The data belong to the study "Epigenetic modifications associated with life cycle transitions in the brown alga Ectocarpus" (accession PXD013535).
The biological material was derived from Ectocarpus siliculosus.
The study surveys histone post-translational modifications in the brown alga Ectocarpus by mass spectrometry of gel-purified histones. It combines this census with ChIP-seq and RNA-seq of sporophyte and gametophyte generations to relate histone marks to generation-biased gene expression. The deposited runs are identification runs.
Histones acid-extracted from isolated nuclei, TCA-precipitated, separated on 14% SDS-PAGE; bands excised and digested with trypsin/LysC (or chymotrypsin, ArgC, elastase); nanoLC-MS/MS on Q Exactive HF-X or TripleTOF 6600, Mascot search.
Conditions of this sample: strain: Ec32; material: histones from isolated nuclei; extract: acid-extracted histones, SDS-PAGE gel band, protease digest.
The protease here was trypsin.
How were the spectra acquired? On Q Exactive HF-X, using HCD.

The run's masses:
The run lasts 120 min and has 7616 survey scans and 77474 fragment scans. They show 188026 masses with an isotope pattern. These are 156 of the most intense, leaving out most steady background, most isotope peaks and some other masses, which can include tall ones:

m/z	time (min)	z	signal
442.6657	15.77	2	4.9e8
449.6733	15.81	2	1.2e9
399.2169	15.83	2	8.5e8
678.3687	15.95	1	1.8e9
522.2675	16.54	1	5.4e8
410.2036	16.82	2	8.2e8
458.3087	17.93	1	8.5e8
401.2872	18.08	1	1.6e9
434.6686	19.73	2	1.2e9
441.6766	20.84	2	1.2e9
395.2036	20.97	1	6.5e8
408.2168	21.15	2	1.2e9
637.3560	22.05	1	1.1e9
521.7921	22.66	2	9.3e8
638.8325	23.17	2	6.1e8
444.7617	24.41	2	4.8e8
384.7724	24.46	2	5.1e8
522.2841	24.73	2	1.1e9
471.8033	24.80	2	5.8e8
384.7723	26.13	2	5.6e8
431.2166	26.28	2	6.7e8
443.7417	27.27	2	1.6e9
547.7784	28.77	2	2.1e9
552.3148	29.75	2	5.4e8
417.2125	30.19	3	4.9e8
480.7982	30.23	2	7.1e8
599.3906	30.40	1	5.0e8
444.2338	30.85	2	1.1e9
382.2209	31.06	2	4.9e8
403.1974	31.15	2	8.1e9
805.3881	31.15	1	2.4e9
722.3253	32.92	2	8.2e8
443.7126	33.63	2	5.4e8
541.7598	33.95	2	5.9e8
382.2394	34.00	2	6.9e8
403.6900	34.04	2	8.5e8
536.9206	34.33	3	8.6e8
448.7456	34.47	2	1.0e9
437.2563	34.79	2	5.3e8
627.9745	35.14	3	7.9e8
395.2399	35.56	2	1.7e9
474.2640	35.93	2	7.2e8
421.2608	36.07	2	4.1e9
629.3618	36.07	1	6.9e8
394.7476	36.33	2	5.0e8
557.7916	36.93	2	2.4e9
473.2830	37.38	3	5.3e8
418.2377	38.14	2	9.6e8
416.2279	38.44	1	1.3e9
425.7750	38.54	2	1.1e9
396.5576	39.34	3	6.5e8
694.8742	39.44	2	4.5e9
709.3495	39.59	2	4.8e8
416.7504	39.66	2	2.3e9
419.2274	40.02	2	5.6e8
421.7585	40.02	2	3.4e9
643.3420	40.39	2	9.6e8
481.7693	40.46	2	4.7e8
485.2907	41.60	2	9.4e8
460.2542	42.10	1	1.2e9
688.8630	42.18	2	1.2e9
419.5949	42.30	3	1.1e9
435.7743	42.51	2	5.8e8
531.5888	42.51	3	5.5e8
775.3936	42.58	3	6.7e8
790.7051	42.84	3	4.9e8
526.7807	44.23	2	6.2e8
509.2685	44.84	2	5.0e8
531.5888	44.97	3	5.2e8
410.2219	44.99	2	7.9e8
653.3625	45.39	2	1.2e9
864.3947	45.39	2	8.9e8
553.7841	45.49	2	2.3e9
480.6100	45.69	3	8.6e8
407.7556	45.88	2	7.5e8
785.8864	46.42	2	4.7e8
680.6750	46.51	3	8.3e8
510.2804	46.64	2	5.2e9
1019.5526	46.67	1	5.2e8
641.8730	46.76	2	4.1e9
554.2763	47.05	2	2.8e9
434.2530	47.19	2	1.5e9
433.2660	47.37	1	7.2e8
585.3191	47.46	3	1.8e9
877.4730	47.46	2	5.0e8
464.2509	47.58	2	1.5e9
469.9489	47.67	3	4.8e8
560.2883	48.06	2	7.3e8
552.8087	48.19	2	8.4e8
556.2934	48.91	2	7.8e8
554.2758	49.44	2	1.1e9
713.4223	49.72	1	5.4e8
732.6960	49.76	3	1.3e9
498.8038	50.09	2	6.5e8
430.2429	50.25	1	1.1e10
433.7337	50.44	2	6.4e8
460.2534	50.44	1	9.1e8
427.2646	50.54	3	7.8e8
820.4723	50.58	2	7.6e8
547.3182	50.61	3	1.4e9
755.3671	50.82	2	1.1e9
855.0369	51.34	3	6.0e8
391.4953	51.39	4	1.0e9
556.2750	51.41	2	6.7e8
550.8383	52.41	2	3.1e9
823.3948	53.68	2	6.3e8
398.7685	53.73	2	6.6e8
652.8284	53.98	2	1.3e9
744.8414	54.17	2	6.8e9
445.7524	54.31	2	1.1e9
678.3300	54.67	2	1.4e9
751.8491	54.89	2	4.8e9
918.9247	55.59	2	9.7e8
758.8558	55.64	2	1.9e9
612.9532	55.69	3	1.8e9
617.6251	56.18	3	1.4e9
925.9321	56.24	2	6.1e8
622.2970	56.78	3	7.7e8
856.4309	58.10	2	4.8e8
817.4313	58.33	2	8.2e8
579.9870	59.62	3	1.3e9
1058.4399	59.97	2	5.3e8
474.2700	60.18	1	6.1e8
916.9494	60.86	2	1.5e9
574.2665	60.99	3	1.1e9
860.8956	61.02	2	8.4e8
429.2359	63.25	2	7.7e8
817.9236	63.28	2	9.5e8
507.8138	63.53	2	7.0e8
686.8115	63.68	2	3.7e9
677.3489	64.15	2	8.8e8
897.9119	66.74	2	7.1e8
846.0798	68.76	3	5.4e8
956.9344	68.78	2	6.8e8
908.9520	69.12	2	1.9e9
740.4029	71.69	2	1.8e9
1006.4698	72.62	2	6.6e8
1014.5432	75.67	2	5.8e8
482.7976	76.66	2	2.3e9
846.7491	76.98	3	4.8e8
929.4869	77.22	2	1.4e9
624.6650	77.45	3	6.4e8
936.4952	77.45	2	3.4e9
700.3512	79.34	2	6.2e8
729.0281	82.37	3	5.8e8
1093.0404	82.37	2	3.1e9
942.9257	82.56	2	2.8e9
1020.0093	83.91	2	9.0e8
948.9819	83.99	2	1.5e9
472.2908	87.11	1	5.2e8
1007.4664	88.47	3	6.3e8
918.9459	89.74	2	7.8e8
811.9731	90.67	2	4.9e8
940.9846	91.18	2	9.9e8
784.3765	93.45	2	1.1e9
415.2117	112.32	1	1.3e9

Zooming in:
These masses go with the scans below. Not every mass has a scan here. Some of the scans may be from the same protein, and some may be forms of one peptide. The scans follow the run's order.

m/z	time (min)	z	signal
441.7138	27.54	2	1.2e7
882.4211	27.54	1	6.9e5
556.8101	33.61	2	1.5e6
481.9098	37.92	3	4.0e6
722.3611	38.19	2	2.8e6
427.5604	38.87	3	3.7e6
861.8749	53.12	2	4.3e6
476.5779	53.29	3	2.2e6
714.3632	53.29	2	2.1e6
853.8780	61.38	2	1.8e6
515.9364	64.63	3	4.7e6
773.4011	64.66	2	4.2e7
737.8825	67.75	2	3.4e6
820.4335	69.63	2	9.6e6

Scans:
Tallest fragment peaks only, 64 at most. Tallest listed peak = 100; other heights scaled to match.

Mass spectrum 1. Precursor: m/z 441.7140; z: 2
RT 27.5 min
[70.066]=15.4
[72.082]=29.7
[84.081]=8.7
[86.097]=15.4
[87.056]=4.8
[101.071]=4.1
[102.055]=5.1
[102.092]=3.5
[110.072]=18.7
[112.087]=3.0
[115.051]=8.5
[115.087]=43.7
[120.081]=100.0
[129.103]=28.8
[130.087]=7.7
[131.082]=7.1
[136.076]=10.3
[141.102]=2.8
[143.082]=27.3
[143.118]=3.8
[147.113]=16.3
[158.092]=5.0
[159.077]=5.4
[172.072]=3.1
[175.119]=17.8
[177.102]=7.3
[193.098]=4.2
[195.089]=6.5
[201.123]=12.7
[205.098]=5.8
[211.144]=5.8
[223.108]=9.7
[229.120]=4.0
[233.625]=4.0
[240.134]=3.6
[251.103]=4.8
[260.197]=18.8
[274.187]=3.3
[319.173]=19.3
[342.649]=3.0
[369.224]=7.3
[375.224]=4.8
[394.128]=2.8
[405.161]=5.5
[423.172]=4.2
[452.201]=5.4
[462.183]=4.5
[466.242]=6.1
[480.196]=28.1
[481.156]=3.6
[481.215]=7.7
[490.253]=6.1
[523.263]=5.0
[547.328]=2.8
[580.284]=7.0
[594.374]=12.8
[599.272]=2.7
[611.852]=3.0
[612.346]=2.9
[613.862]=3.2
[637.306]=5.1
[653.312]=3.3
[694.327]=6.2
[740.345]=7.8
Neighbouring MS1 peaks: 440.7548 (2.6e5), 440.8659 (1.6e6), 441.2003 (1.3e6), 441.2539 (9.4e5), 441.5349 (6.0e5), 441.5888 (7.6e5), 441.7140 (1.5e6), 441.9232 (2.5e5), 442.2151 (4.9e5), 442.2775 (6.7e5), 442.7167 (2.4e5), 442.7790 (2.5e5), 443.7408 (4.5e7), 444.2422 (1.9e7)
Peak assignments:
147.113 y1
260.197 y2
375.224 y3
490.253 y4
653.312 y5
740.345 y6
143.082 b2
129.103 y1-H2O
130.087 y1-NH3
115.087 a2
394.128 int(YDD)
481.156 int(SYDD)
84.081 immonium K-NH3
86.097 immonium L/I
136.076 immonium Y
Proposed peptide: AASYDDIK (prob. 0.99)
Likely interfering peptide: HGGGGGGFGGGGFGSR (3+), giving y1 175.119, b2 195.089, y3 319.173, b6 423.172, y4 466.242, b7 480.196, y5 523.263, y6 580.284, y7 637.306, y8 694.327

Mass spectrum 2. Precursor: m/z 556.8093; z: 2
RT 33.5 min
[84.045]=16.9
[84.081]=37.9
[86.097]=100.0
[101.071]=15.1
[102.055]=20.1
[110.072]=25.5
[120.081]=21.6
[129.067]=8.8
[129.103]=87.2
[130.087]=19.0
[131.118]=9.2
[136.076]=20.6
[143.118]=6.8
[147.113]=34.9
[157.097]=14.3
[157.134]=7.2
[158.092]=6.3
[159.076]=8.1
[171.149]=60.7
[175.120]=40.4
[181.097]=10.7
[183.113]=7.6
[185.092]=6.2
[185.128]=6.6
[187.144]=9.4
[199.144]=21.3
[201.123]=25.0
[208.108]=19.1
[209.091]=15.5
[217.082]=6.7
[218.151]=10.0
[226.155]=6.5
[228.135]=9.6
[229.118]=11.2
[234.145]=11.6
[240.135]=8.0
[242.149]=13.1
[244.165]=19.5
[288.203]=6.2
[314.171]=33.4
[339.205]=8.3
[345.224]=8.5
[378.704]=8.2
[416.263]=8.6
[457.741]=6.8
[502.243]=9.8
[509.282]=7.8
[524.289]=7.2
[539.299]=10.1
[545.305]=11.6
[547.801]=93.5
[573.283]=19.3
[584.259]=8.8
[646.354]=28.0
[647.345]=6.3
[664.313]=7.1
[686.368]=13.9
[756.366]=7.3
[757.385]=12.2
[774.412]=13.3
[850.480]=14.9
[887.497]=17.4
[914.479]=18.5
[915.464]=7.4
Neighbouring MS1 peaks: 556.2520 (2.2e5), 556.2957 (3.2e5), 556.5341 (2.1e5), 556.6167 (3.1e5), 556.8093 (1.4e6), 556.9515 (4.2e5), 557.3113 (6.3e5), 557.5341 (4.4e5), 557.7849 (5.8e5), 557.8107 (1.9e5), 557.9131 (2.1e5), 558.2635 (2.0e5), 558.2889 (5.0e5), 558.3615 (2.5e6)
Peak assignments:
147.113 y1
218.151 y2
502.243 y4
573.283 y5
686.368 y6
914.479 y8
457.741 y8++
199.144 b2
314.171 b3
129.103 y1-H2O
130.087 y1-NH3
201.123 y2-NH3
509.282 y5-CH4SO
850.480 y8-CH4SO
171.149 a2
547.801 precursor-H2O++
157.134 int(IA-CO)
185.128 int(IA)
229.118 int(DL)
84.081 immonium K-NH3
86.097 immonium L/I
110.072 immonium H
Proposed peptide: VVDLIAHM(+15.99)AK (prob. 0.99)

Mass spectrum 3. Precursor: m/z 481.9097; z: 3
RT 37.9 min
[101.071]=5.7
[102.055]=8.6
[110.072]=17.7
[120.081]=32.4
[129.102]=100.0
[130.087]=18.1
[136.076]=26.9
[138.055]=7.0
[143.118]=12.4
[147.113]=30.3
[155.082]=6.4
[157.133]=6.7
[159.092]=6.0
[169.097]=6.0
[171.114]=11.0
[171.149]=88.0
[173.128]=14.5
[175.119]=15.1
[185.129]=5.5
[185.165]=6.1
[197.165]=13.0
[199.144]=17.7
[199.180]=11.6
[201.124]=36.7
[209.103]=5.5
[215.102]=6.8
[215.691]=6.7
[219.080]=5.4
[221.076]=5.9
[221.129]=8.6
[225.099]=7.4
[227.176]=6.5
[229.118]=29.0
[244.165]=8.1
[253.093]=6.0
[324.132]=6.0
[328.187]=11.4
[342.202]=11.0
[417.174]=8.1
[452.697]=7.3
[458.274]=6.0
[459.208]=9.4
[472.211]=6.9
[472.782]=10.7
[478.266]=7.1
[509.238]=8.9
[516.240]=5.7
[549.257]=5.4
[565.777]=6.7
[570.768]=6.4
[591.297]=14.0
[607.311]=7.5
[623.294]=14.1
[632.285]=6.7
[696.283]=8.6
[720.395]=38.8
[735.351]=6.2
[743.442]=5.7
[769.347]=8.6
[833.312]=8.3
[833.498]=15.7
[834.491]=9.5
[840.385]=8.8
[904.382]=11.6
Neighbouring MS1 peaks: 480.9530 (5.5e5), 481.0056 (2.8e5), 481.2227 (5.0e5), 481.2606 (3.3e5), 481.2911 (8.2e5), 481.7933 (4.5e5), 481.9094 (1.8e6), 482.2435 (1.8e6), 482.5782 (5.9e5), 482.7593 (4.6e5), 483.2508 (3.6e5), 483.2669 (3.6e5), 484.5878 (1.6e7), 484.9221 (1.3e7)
Relative to scan 2, the neutral mass is about 331.10 Da heavier. Recurring here: scan 2's b2. Moved by the same mass, divided by the ion's charge: scan 2's y2 to 549.257 (y5 here), y5 to 904.382 (y8 here), y8++ to 623.294 (y11++ here).
Peak assignments:
221.076 y2
549.257 y5
696.283 y6
417.174 y7++
904.382 y8
452.697 y8++
509.238 y9++
565.777 y10++
623.294 y11++
199.144 b2
632.285 y6-CH4SO
769.347 y7-CH4SO
840.385 y8-CH4SO
591.297 y11-CH4SO++
171.149 a2
328.187 int(VDL)
342.202 int(DLI)
102.055 immonium E
110.072 immonium H
Proposed peptide: VVDLIAHM(+15.99)AKEDS (prob. 0.99)

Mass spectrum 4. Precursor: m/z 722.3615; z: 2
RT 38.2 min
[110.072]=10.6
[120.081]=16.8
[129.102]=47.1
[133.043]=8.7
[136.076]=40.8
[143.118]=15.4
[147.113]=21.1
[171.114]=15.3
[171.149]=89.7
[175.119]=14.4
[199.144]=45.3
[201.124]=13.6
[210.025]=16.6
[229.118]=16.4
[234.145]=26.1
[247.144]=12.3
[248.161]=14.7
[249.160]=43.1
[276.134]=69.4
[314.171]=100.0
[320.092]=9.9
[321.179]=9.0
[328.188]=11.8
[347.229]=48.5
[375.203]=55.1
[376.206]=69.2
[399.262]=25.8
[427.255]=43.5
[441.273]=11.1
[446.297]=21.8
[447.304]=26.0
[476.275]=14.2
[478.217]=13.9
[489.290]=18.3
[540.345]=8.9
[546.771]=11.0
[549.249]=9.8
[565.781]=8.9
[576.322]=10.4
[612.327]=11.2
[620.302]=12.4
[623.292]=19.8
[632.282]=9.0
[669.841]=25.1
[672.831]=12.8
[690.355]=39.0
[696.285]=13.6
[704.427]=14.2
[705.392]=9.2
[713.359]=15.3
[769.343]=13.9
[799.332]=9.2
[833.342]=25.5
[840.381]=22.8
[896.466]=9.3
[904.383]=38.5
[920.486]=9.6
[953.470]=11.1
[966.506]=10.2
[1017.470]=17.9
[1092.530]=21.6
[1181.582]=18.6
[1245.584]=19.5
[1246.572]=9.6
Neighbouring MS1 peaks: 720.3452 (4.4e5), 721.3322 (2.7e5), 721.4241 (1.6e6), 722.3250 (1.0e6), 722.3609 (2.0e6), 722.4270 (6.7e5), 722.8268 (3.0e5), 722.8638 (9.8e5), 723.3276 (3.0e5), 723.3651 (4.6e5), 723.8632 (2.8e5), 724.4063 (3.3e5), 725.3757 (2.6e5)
The same neutral mass as scan 3, at another charge and at about the same time. The peaks in common include that scan's b2, y5, y6, y8, y10++ and y11++.
Peak assignments:
478.217 y4
549.249 y5
696.285 y6
833.342 y7
904.383 y8
1017.470 y9
565.781 y10++
1245.584 y11
623.292 y11++
672.831 y12++
199.144 b2
314.171 b3
427.255 b4
540.345 b5
966.506 b9
612.327 b11++
669.841 b12++
769.343 y7-CH4SO
840.381 y8-CH4SO
953.470 y9-CH4SO
1181.582 y11-CH4SO
171.149 a2
399.262 a4
713.359 precursor-H2O++
328.188 int(VDL)
441.273 int(VDLI)
110.072 immonium H
Proposed peptide: VVDLIAHM(+15.99)AKEDS (prob. 0.99)

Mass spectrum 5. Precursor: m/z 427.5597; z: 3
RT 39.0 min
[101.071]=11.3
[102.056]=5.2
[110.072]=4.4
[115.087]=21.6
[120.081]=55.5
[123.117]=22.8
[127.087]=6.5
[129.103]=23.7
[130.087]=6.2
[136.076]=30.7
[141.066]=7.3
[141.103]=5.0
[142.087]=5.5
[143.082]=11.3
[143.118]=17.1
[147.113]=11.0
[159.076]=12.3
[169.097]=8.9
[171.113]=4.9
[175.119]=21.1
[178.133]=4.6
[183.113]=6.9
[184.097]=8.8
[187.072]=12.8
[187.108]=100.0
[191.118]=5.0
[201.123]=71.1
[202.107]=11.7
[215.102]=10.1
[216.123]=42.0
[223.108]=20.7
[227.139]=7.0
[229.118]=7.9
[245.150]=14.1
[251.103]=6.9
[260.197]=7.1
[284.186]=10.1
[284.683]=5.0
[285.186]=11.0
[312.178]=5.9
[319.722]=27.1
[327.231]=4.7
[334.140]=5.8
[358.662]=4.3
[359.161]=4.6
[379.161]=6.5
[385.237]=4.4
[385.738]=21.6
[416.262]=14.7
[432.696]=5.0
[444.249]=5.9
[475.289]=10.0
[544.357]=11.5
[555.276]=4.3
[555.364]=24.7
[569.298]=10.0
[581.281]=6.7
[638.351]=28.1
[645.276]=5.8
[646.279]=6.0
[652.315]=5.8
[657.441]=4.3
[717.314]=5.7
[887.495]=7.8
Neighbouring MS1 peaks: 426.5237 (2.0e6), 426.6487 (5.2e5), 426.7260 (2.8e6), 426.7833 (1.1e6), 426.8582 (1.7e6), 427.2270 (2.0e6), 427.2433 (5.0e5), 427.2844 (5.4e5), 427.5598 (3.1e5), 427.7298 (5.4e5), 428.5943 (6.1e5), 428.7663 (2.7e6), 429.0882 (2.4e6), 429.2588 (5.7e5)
Peak assignments:
175.119 y1
416.262 y4
544.357 y5
657.441 y6
887.495 y8
444.249 y8++
569.298 y10++
143.082 b2
115.087 a2
136.076 immonium Y
Proposed peptide: AASYDDIKGAIR picked at isotope +1 (prob. 0.80)

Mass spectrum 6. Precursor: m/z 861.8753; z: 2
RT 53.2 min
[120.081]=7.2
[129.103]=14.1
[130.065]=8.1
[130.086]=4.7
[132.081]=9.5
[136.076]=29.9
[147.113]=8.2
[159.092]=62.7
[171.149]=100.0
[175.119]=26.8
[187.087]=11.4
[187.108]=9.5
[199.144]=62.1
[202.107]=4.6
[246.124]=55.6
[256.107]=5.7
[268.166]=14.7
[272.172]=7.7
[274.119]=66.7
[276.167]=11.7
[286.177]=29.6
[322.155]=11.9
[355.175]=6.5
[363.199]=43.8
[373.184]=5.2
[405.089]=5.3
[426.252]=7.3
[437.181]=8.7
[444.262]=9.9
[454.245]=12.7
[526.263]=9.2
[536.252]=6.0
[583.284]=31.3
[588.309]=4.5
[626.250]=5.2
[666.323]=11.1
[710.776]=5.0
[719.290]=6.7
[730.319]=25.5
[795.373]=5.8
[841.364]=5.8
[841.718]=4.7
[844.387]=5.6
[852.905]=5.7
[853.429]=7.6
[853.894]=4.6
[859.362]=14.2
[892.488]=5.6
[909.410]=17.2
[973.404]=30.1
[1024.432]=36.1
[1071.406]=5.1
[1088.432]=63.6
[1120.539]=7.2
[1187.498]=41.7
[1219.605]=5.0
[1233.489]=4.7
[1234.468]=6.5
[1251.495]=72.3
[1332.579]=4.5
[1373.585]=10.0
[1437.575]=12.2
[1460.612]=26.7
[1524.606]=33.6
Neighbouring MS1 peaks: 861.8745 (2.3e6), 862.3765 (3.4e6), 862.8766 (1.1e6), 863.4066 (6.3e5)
Peak assignments:
175.119 y1
276.167 y2
363.199 y3
526.263 y4
583.284 y5
730.319 y6
859.362 y7
973.404 y8
1088.432 y9
1251.495 y10
626.250 y10++
1437.575 y11
719.290 y11++
1524.606 y12
199.144 b2
286.177 b3
666.323 y6-CH4SO
909.410 y8-CH4SO
1024.432 y9-CH4SO
1071.406 y9-NH3
1187.498 y10-CH4SO
1233.489 y10-H2O
1234.468 y10-NH3
1373.585 y11-CH4SO
710.776 y11-NH3++
1460.612 y12-CH4SO
268.166 b3-H2O
454.245 b4-H2O
171.149 a2
187.108 int(VS)
246.124 int(SW-CO)
256.107 int(SW-H2O)
274.119 int(SW)
437.181 int(SWY)
536.252 int(VSWY)
136.076 immonium Y
159.092 immonium W
Proposed peptide: VVSWYDNEM(+15.99)GYSTR (prob. 0.99)

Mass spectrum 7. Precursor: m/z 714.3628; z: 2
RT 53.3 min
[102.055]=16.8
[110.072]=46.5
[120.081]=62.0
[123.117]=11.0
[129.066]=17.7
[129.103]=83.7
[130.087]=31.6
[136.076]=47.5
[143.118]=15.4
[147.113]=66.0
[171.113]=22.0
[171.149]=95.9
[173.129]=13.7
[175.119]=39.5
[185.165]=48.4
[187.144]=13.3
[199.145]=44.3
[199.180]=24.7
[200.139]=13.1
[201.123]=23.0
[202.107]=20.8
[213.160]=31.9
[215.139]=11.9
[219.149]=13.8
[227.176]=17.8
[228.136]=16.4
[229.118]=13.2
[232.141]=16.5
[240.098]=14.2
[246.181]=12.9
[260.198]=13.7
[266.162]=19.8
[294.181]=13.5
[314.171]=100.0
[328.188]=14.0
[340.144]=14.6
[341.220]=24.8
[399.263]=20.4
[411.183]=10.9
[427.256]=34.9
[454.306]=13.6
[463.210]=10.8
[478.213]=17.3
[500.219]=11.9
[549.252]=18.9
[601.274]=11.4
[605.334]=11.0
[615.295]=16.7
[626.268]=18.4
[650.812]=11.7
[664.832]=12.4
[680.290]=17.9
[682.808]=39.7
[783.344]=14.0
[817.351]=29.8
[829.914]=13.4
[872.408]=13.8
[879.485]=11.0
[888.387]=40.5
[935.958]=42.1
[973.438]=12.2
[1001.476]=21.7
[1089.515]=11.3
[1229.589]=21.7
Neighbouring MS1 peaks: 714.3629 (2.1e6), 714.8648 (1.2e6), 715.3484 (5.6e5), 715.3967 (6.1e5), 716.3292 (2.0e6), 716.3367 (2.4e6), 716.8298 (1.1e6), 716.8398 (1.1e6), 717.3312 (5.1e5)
Against scan 3, this peptide measures about 16.00 Da lighter. Shared peaks include that scan's b2 and y5. Moved by the same mass, divided by the ion's charge: that scan's y6 to 680.290, y8 to 888.387, y11++ to 615.295.
Peak assignments:
478.213 y4
549.252 y5
680.290 y6
817.351 y7
888.387 y8
1001.476 y9
1229.589 y11
615.295 y11++
664.832 y12++
199.145 b2
314.171 b3
427.256 b4
879.485 b8
171.149 a2
399.263 a4
328.188 int(VDL)
340.144 int(AHM)
411.183 int(AHMA)
102.055 immonium E
110.072 immonium H
Proposed peptide: VVDLIAHMAKEDS (prob. 0.99)

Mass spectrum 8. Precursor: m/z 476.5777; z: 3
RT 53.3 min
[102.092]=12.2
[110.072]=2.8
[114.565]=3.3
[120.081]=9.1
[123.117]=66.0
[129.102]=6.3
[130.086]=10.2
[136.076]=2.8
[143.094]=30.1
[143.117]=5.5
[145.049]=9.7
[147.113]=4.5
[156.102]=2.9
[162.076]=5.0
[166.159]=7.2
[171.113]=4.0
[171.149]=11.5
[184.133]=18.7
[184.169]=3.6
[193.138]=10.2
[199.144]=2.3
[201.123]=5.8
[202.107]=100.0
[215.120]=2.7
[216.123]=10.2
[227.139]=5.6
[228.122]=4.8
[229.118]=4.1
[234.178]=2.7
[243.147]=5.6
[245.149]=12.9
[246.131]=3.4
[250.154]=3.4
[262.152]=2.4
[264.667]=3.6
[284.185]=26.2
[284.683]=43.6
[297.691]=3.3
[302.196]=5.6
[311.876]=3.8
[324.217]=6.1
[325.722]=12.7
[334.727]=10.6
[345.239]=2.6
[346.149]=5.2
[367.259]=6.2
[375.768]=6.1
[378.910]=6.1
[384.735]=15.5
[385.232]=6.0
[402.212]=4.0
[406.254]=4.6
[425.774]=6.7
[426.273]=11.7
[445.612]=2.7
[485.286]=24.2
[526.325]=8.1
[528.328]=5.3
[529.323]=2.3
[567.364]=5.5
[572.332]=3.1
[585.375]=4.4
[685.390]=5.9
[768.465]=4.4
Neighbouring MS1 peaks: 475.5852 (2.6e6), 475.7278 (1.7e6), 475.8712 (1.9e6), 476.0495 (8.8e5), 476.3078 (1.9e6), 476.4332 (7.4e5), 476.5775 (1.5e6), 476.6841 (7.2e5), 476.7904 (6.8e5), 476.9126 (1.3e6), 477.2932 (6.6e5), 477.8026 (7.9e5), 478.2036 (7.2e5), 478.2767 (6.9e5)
Peak assignments:
199.144 b2
171.149 a2
110.072 immonium H
Proposed peptide: VVDLIAHMAKEDS (prob. 0.60)

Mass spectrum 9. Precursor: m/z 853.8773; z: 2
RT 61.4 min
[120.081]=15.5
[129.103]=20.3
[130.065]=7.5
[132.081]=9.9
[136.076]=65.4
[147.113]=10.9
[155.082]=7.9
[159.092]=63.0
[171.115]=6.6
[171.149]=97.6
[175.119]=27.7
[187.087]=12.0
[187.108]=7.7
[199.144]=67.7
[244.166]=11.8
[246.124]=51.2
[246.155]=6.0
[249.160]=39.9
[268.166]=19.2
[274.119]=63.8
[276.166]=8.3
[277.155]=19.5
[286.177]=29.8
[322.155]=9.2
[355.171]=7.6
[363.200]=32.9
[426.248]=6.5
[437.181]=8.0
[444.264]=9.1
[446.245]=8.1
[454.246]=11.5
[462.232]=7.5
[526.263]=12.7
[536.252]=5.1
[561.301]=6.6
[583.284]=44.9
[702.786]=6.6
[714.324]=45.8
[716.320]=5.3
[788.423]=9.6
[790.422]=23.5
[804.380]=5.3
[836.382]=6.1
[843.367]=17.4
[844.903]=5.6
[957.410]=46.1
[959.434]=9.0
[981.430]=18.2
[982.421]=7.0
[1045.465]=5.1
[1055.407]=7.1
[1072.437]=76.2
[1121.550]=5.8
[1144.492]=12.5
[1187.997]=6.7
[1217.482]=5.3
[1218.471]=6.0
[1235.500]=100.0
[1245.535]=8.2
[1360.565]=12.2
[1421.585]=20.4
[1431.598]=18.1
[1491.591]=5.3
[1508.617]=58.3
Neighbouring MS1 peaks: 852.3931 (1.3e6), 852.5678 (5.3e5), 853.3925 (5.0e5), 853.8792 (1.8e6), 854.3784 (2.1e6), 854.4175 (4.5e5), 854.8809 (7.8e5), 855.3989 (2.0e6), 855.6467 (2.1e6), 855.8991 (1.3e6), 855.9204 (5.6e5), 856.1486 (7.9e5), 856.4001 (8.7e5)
Compared with scan 6, this peptide measures about 16.00 Da lighter. Recurring here: that scan's b2, b3, y1, y2, y3, y4 and y5. Shifted by that mass: scan 6's y6 to 714.324, y7 to 843.367, y8 to 957.410, y9 to 1072.437, y10 to 1235.500.
Peak assignments:
175.119 y1
276.166 y2
363.200 y3
526.263 y4
583.284 y5
714.324 y6
843.367 y7
957.410 y8
1072.437 y9
1235.500 y10
1421.585 y11
1508.617 y12
199.144 b2
286.177 b3
1431.598 b12
1055.407 y9-NH3
1217.482 y10-H2O
1218.471 y10-NH3
702.786 y11-NH3++
1491.591 y12-NH3
268.166 b3-H2O
454.246 b4-H2O
171.149 a2
187.108 int(VS)
246.124 int(SW-CO)
274.119 int(SW)
437.181 int(SWY)
536.252 int(VSWY)
136.076 immonium Y
159.092 immonium W
Proposed peptide: VVSWYDNEMGYSTR (prob. 0.99)

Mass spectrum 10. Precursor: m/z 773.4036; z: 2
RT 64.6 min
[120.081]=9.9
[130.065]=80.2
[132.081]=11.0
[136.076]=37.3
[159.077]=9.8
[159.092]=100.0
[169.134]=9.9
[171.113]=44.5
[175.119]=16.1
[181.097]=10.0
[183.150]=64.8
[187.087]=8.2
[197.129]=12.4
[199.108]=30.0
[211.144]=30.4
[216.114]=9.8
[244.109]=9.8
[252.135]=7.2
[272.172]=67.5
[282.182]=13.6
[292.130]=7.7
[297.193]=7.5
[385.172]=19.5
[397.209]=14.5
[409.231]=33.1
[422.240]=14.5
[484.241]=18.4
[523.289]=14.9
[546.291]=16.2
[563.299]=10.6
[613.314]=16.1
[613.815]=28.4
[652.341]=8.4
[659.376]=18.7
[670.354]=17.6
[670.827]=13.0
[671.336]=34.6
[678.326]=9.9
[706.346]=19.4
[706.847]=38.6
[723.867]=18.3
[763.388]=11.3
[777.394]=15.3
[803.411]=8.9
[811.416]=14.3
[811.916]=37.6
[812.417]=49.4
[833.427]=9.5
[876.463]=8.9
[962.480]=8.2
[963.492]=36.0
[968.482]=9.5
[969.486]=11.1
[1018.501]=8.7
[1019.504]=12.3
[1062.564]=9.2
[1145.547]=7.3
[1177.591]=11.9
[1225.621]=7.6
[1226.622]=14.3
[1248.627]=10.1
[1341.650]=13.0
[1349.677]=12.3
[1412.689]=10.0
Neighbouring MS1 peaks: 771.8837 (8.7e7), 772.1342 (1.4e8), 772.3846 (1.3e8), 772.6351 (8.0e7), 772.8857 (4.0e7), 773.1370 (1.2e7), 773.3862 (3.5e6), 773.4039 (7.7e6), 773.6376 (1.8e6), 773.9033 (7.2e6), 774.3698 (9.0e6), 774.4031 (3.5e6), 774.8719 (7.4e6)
Peak assignments:
175.119 y1
563.299 y4
678.326 y5
777.394 y6
876.463 y7
963.492 y8
1062.564 y9
1177.591 y10
1248.627 y11
1349.677 y12
723.867 y13++
197.129 b2
484.241 b5
169.134 a2
Proposed peptide: VPTADVSVVDLTC(+71.04)R (prob. 0.70)

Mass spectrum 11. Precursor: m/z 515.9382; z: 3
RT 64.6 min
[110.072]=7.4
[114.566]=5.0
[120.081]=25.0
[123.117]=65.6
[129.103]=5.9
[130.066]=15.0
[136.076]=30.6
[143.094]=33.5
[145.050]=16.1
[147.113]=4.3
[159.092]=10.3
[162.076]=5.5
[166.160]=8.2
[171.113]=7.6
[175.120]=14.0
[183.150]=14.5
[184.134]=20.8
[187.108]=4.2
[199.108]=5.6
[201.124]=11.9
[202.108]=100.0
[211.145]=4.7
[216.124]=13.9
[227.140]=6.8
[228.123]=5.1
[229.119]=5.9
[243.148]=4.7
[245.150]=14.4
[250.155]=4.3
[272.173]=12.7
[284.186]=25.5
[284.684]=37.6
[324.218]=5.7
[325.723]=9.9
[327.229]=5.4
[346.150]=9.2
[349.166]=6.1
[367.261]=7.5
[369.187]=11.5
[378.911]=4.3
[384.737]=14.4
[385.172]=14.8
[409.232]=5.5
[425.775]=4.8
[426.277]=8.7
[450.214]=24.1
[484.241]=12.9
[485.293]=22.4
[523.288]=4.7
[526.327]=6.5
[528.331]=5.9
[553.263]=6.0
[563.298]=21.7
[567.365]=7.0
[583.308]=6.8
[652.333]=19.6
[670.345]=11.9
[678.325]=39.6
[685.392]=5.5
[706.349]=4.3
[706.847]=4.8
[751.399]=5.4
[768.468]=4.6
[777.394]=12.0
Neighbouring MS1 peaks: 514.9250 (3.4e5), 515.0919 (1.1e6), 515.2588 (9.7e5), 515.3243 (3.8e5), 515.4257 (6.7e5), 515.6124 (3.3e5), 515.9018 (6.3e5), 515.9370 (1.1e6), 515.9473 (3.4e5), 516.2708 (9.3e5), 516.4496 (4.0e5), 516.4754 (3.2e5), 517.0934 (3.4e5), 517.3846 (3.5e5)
Peak assignments:
175.120 y1
349.166 y2
450.214 y3
563.298 y4
678.325 y5
777.394 y6
484.241 b5
583.308 b6
670.345 b7
652.333 b7-H2O
751.399 b8-H2O
Proposed peptide: VPTADVSVVDLTC(+71.04)R (prob. 0.90)

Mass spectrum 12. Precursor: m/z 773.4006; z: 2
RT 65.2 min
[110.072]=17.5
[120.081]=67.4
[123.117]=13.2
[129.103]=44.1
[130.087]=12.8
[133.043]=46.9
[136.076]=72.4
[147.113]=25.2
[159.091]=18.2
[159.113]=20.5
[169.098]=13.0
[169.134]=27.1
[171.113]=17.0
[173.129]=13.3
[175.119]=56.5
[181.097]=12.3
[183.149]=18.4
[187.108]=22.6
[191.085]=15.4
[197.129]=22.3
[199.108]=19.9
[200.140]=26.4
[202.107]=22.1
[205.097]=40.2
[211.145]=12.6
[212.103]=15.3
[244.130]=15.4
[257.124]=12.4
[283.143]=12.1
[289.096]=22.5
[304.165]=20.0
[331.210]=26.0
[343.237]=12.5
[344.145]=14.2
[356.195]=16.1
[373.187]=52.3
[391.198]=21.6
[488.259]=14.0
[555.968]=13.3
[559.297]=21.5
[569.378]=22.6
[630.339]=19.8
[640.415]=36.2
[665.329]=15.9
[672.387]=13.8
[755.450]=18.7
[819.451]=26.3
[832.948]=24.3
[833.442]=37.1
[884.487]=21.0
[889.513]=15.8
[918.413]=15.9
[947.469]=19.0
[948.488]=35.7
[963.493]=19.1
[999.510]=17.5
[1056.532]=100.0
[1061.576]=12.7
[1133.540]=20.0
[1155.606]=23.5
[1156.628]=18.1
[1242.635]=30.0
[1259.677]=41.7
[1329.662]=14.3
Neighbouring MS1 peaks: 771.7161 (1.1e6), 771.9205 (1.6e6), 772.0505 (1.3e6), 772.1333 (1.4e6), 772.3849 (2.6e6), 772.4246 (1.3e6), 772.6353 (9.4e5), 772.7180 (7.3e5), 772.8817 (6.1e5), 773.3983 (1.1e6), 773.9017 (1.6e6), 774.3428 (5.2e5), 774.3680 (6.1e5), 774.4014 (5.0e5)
Peak assignments: none made
Proposed peptide: not identified

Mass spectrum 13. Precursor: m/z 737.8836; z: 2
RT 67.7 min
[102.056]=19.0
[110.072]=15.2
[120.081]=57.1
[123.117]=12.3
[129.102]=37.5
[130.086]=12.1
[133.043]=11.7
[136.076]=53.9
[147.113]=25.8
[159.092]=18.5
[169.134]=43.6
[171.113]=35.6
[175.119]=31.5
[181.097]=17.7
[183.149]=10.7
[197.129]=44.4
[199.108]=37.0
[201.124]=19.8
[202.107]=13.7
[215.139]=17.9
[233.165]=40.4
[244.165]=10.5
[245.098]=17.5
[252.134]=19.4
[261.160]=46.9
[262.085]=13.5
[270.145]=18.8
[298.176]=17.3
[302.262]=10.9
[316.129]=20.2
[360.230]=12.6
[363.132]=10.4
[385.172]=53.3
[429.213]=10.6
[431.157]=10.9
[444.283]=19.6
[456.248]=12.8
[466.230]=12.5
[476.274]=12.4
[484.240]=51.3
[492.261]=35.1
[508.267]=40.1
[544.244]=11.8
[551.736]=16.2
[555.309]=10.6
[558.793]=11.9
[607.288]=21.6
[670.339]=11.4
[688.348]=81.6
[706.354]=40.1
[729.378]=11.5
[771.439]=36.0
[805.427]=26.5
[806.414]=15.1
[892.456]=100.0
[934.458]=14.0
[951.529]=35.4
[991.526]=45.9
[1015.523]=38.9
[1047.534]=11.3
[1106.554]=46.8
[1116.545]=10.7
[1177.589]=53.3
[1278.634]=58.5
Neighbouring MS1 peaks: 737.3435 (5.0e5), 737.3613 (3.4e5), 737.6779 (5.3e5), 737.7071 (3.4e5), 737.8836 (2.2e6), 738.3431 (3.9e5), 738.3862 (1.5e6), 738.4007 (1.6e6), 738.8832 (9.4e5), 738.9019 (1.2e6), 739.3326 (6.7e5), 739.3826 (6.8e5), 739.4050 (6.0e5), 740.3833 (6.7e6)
Relative to scan 11, the neutral mass is about 71.04 Da lighter. Shared peaks include scan 11's b5, b7 and y1. Shifted by that mass: scan 11's y4 to 492.261, y5 to 607.288, y6 to 706.354.
Peak assignments:
175.119 y1
492.261 y4
607.288 y5
706.354 y6
805.427 y7
892.456 y8
991.526 y9
1106.554 y10
1177.589 y11
1278.634 y12
688.348 y13++
197.129 b2
298.176 b3
484.240 b5
670.339 b7
466.230 b5-H2O
169.134 a2
456.248 a5
171.113 int(PT-CO)
181.097 int(PT-H2O)
199.108 int(PT)
215.139 int(LT)
252.134 int(PTA-H2O)
270.145 int(PTA)
385.172 int(PTAD)
Proposed peptide: VPTADVSVVDLTCR (prob. 0.99)

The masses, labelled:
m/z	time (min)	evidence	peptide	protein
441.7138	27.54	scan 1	AASYDDIK	TPI/GAP
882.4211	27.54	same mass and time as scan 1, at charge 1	AASYDDIK	TPI/GAP
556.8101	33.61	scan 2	VVDLIAHM(+15.99)AK	TPI/GAP
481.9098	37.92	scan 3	VVDLIAHM(+15.99)AKEDS	TPI/GAP
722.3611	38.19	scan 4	VVDLIAHM(+15.99)AKEDS	TPI/GAP
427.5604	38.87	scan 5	AASYDDIKGAIR picked at isotope +1 (uncertain)	TPI/GAP, if the peptide is right
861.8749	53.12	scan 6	VVSWYDNEM(+15.99)GYSTR	TPI/GAP
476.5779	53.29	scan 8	VVDLIAHMAKEDS (uncertain)	TPI/GAP, if the peptide is right
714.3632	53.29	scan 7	VVDLIAHMAKEDS	TPI/GAP
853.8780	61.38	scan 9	VVSWYDNEMGYSTR	TPI/GAP
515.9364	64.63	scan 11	VPTADVSVVDLTC(+71.04)R	TPI/GAP
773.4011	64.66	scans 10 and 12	VPTADVSVVDLTC(+71.04)R (uncertain)	TPI/GAP, if the peptide is right
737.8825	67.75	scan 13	VPTADVSVVDLTCR	TPI/GAP
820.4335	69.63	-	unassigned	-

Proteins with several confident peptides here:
- Scans 1, 2, 3, 4, 6, 7, 9, 11 and 13: 5 peptides of glyceraldehyde-3-phosphate dehydrogenase (phosphorylating) (TPI/GAP, D7FP79). These scans cover residues 486-499, 503-510 and 561-587 of its 587 residues. Scans 5, 8 and 10 may belong here too.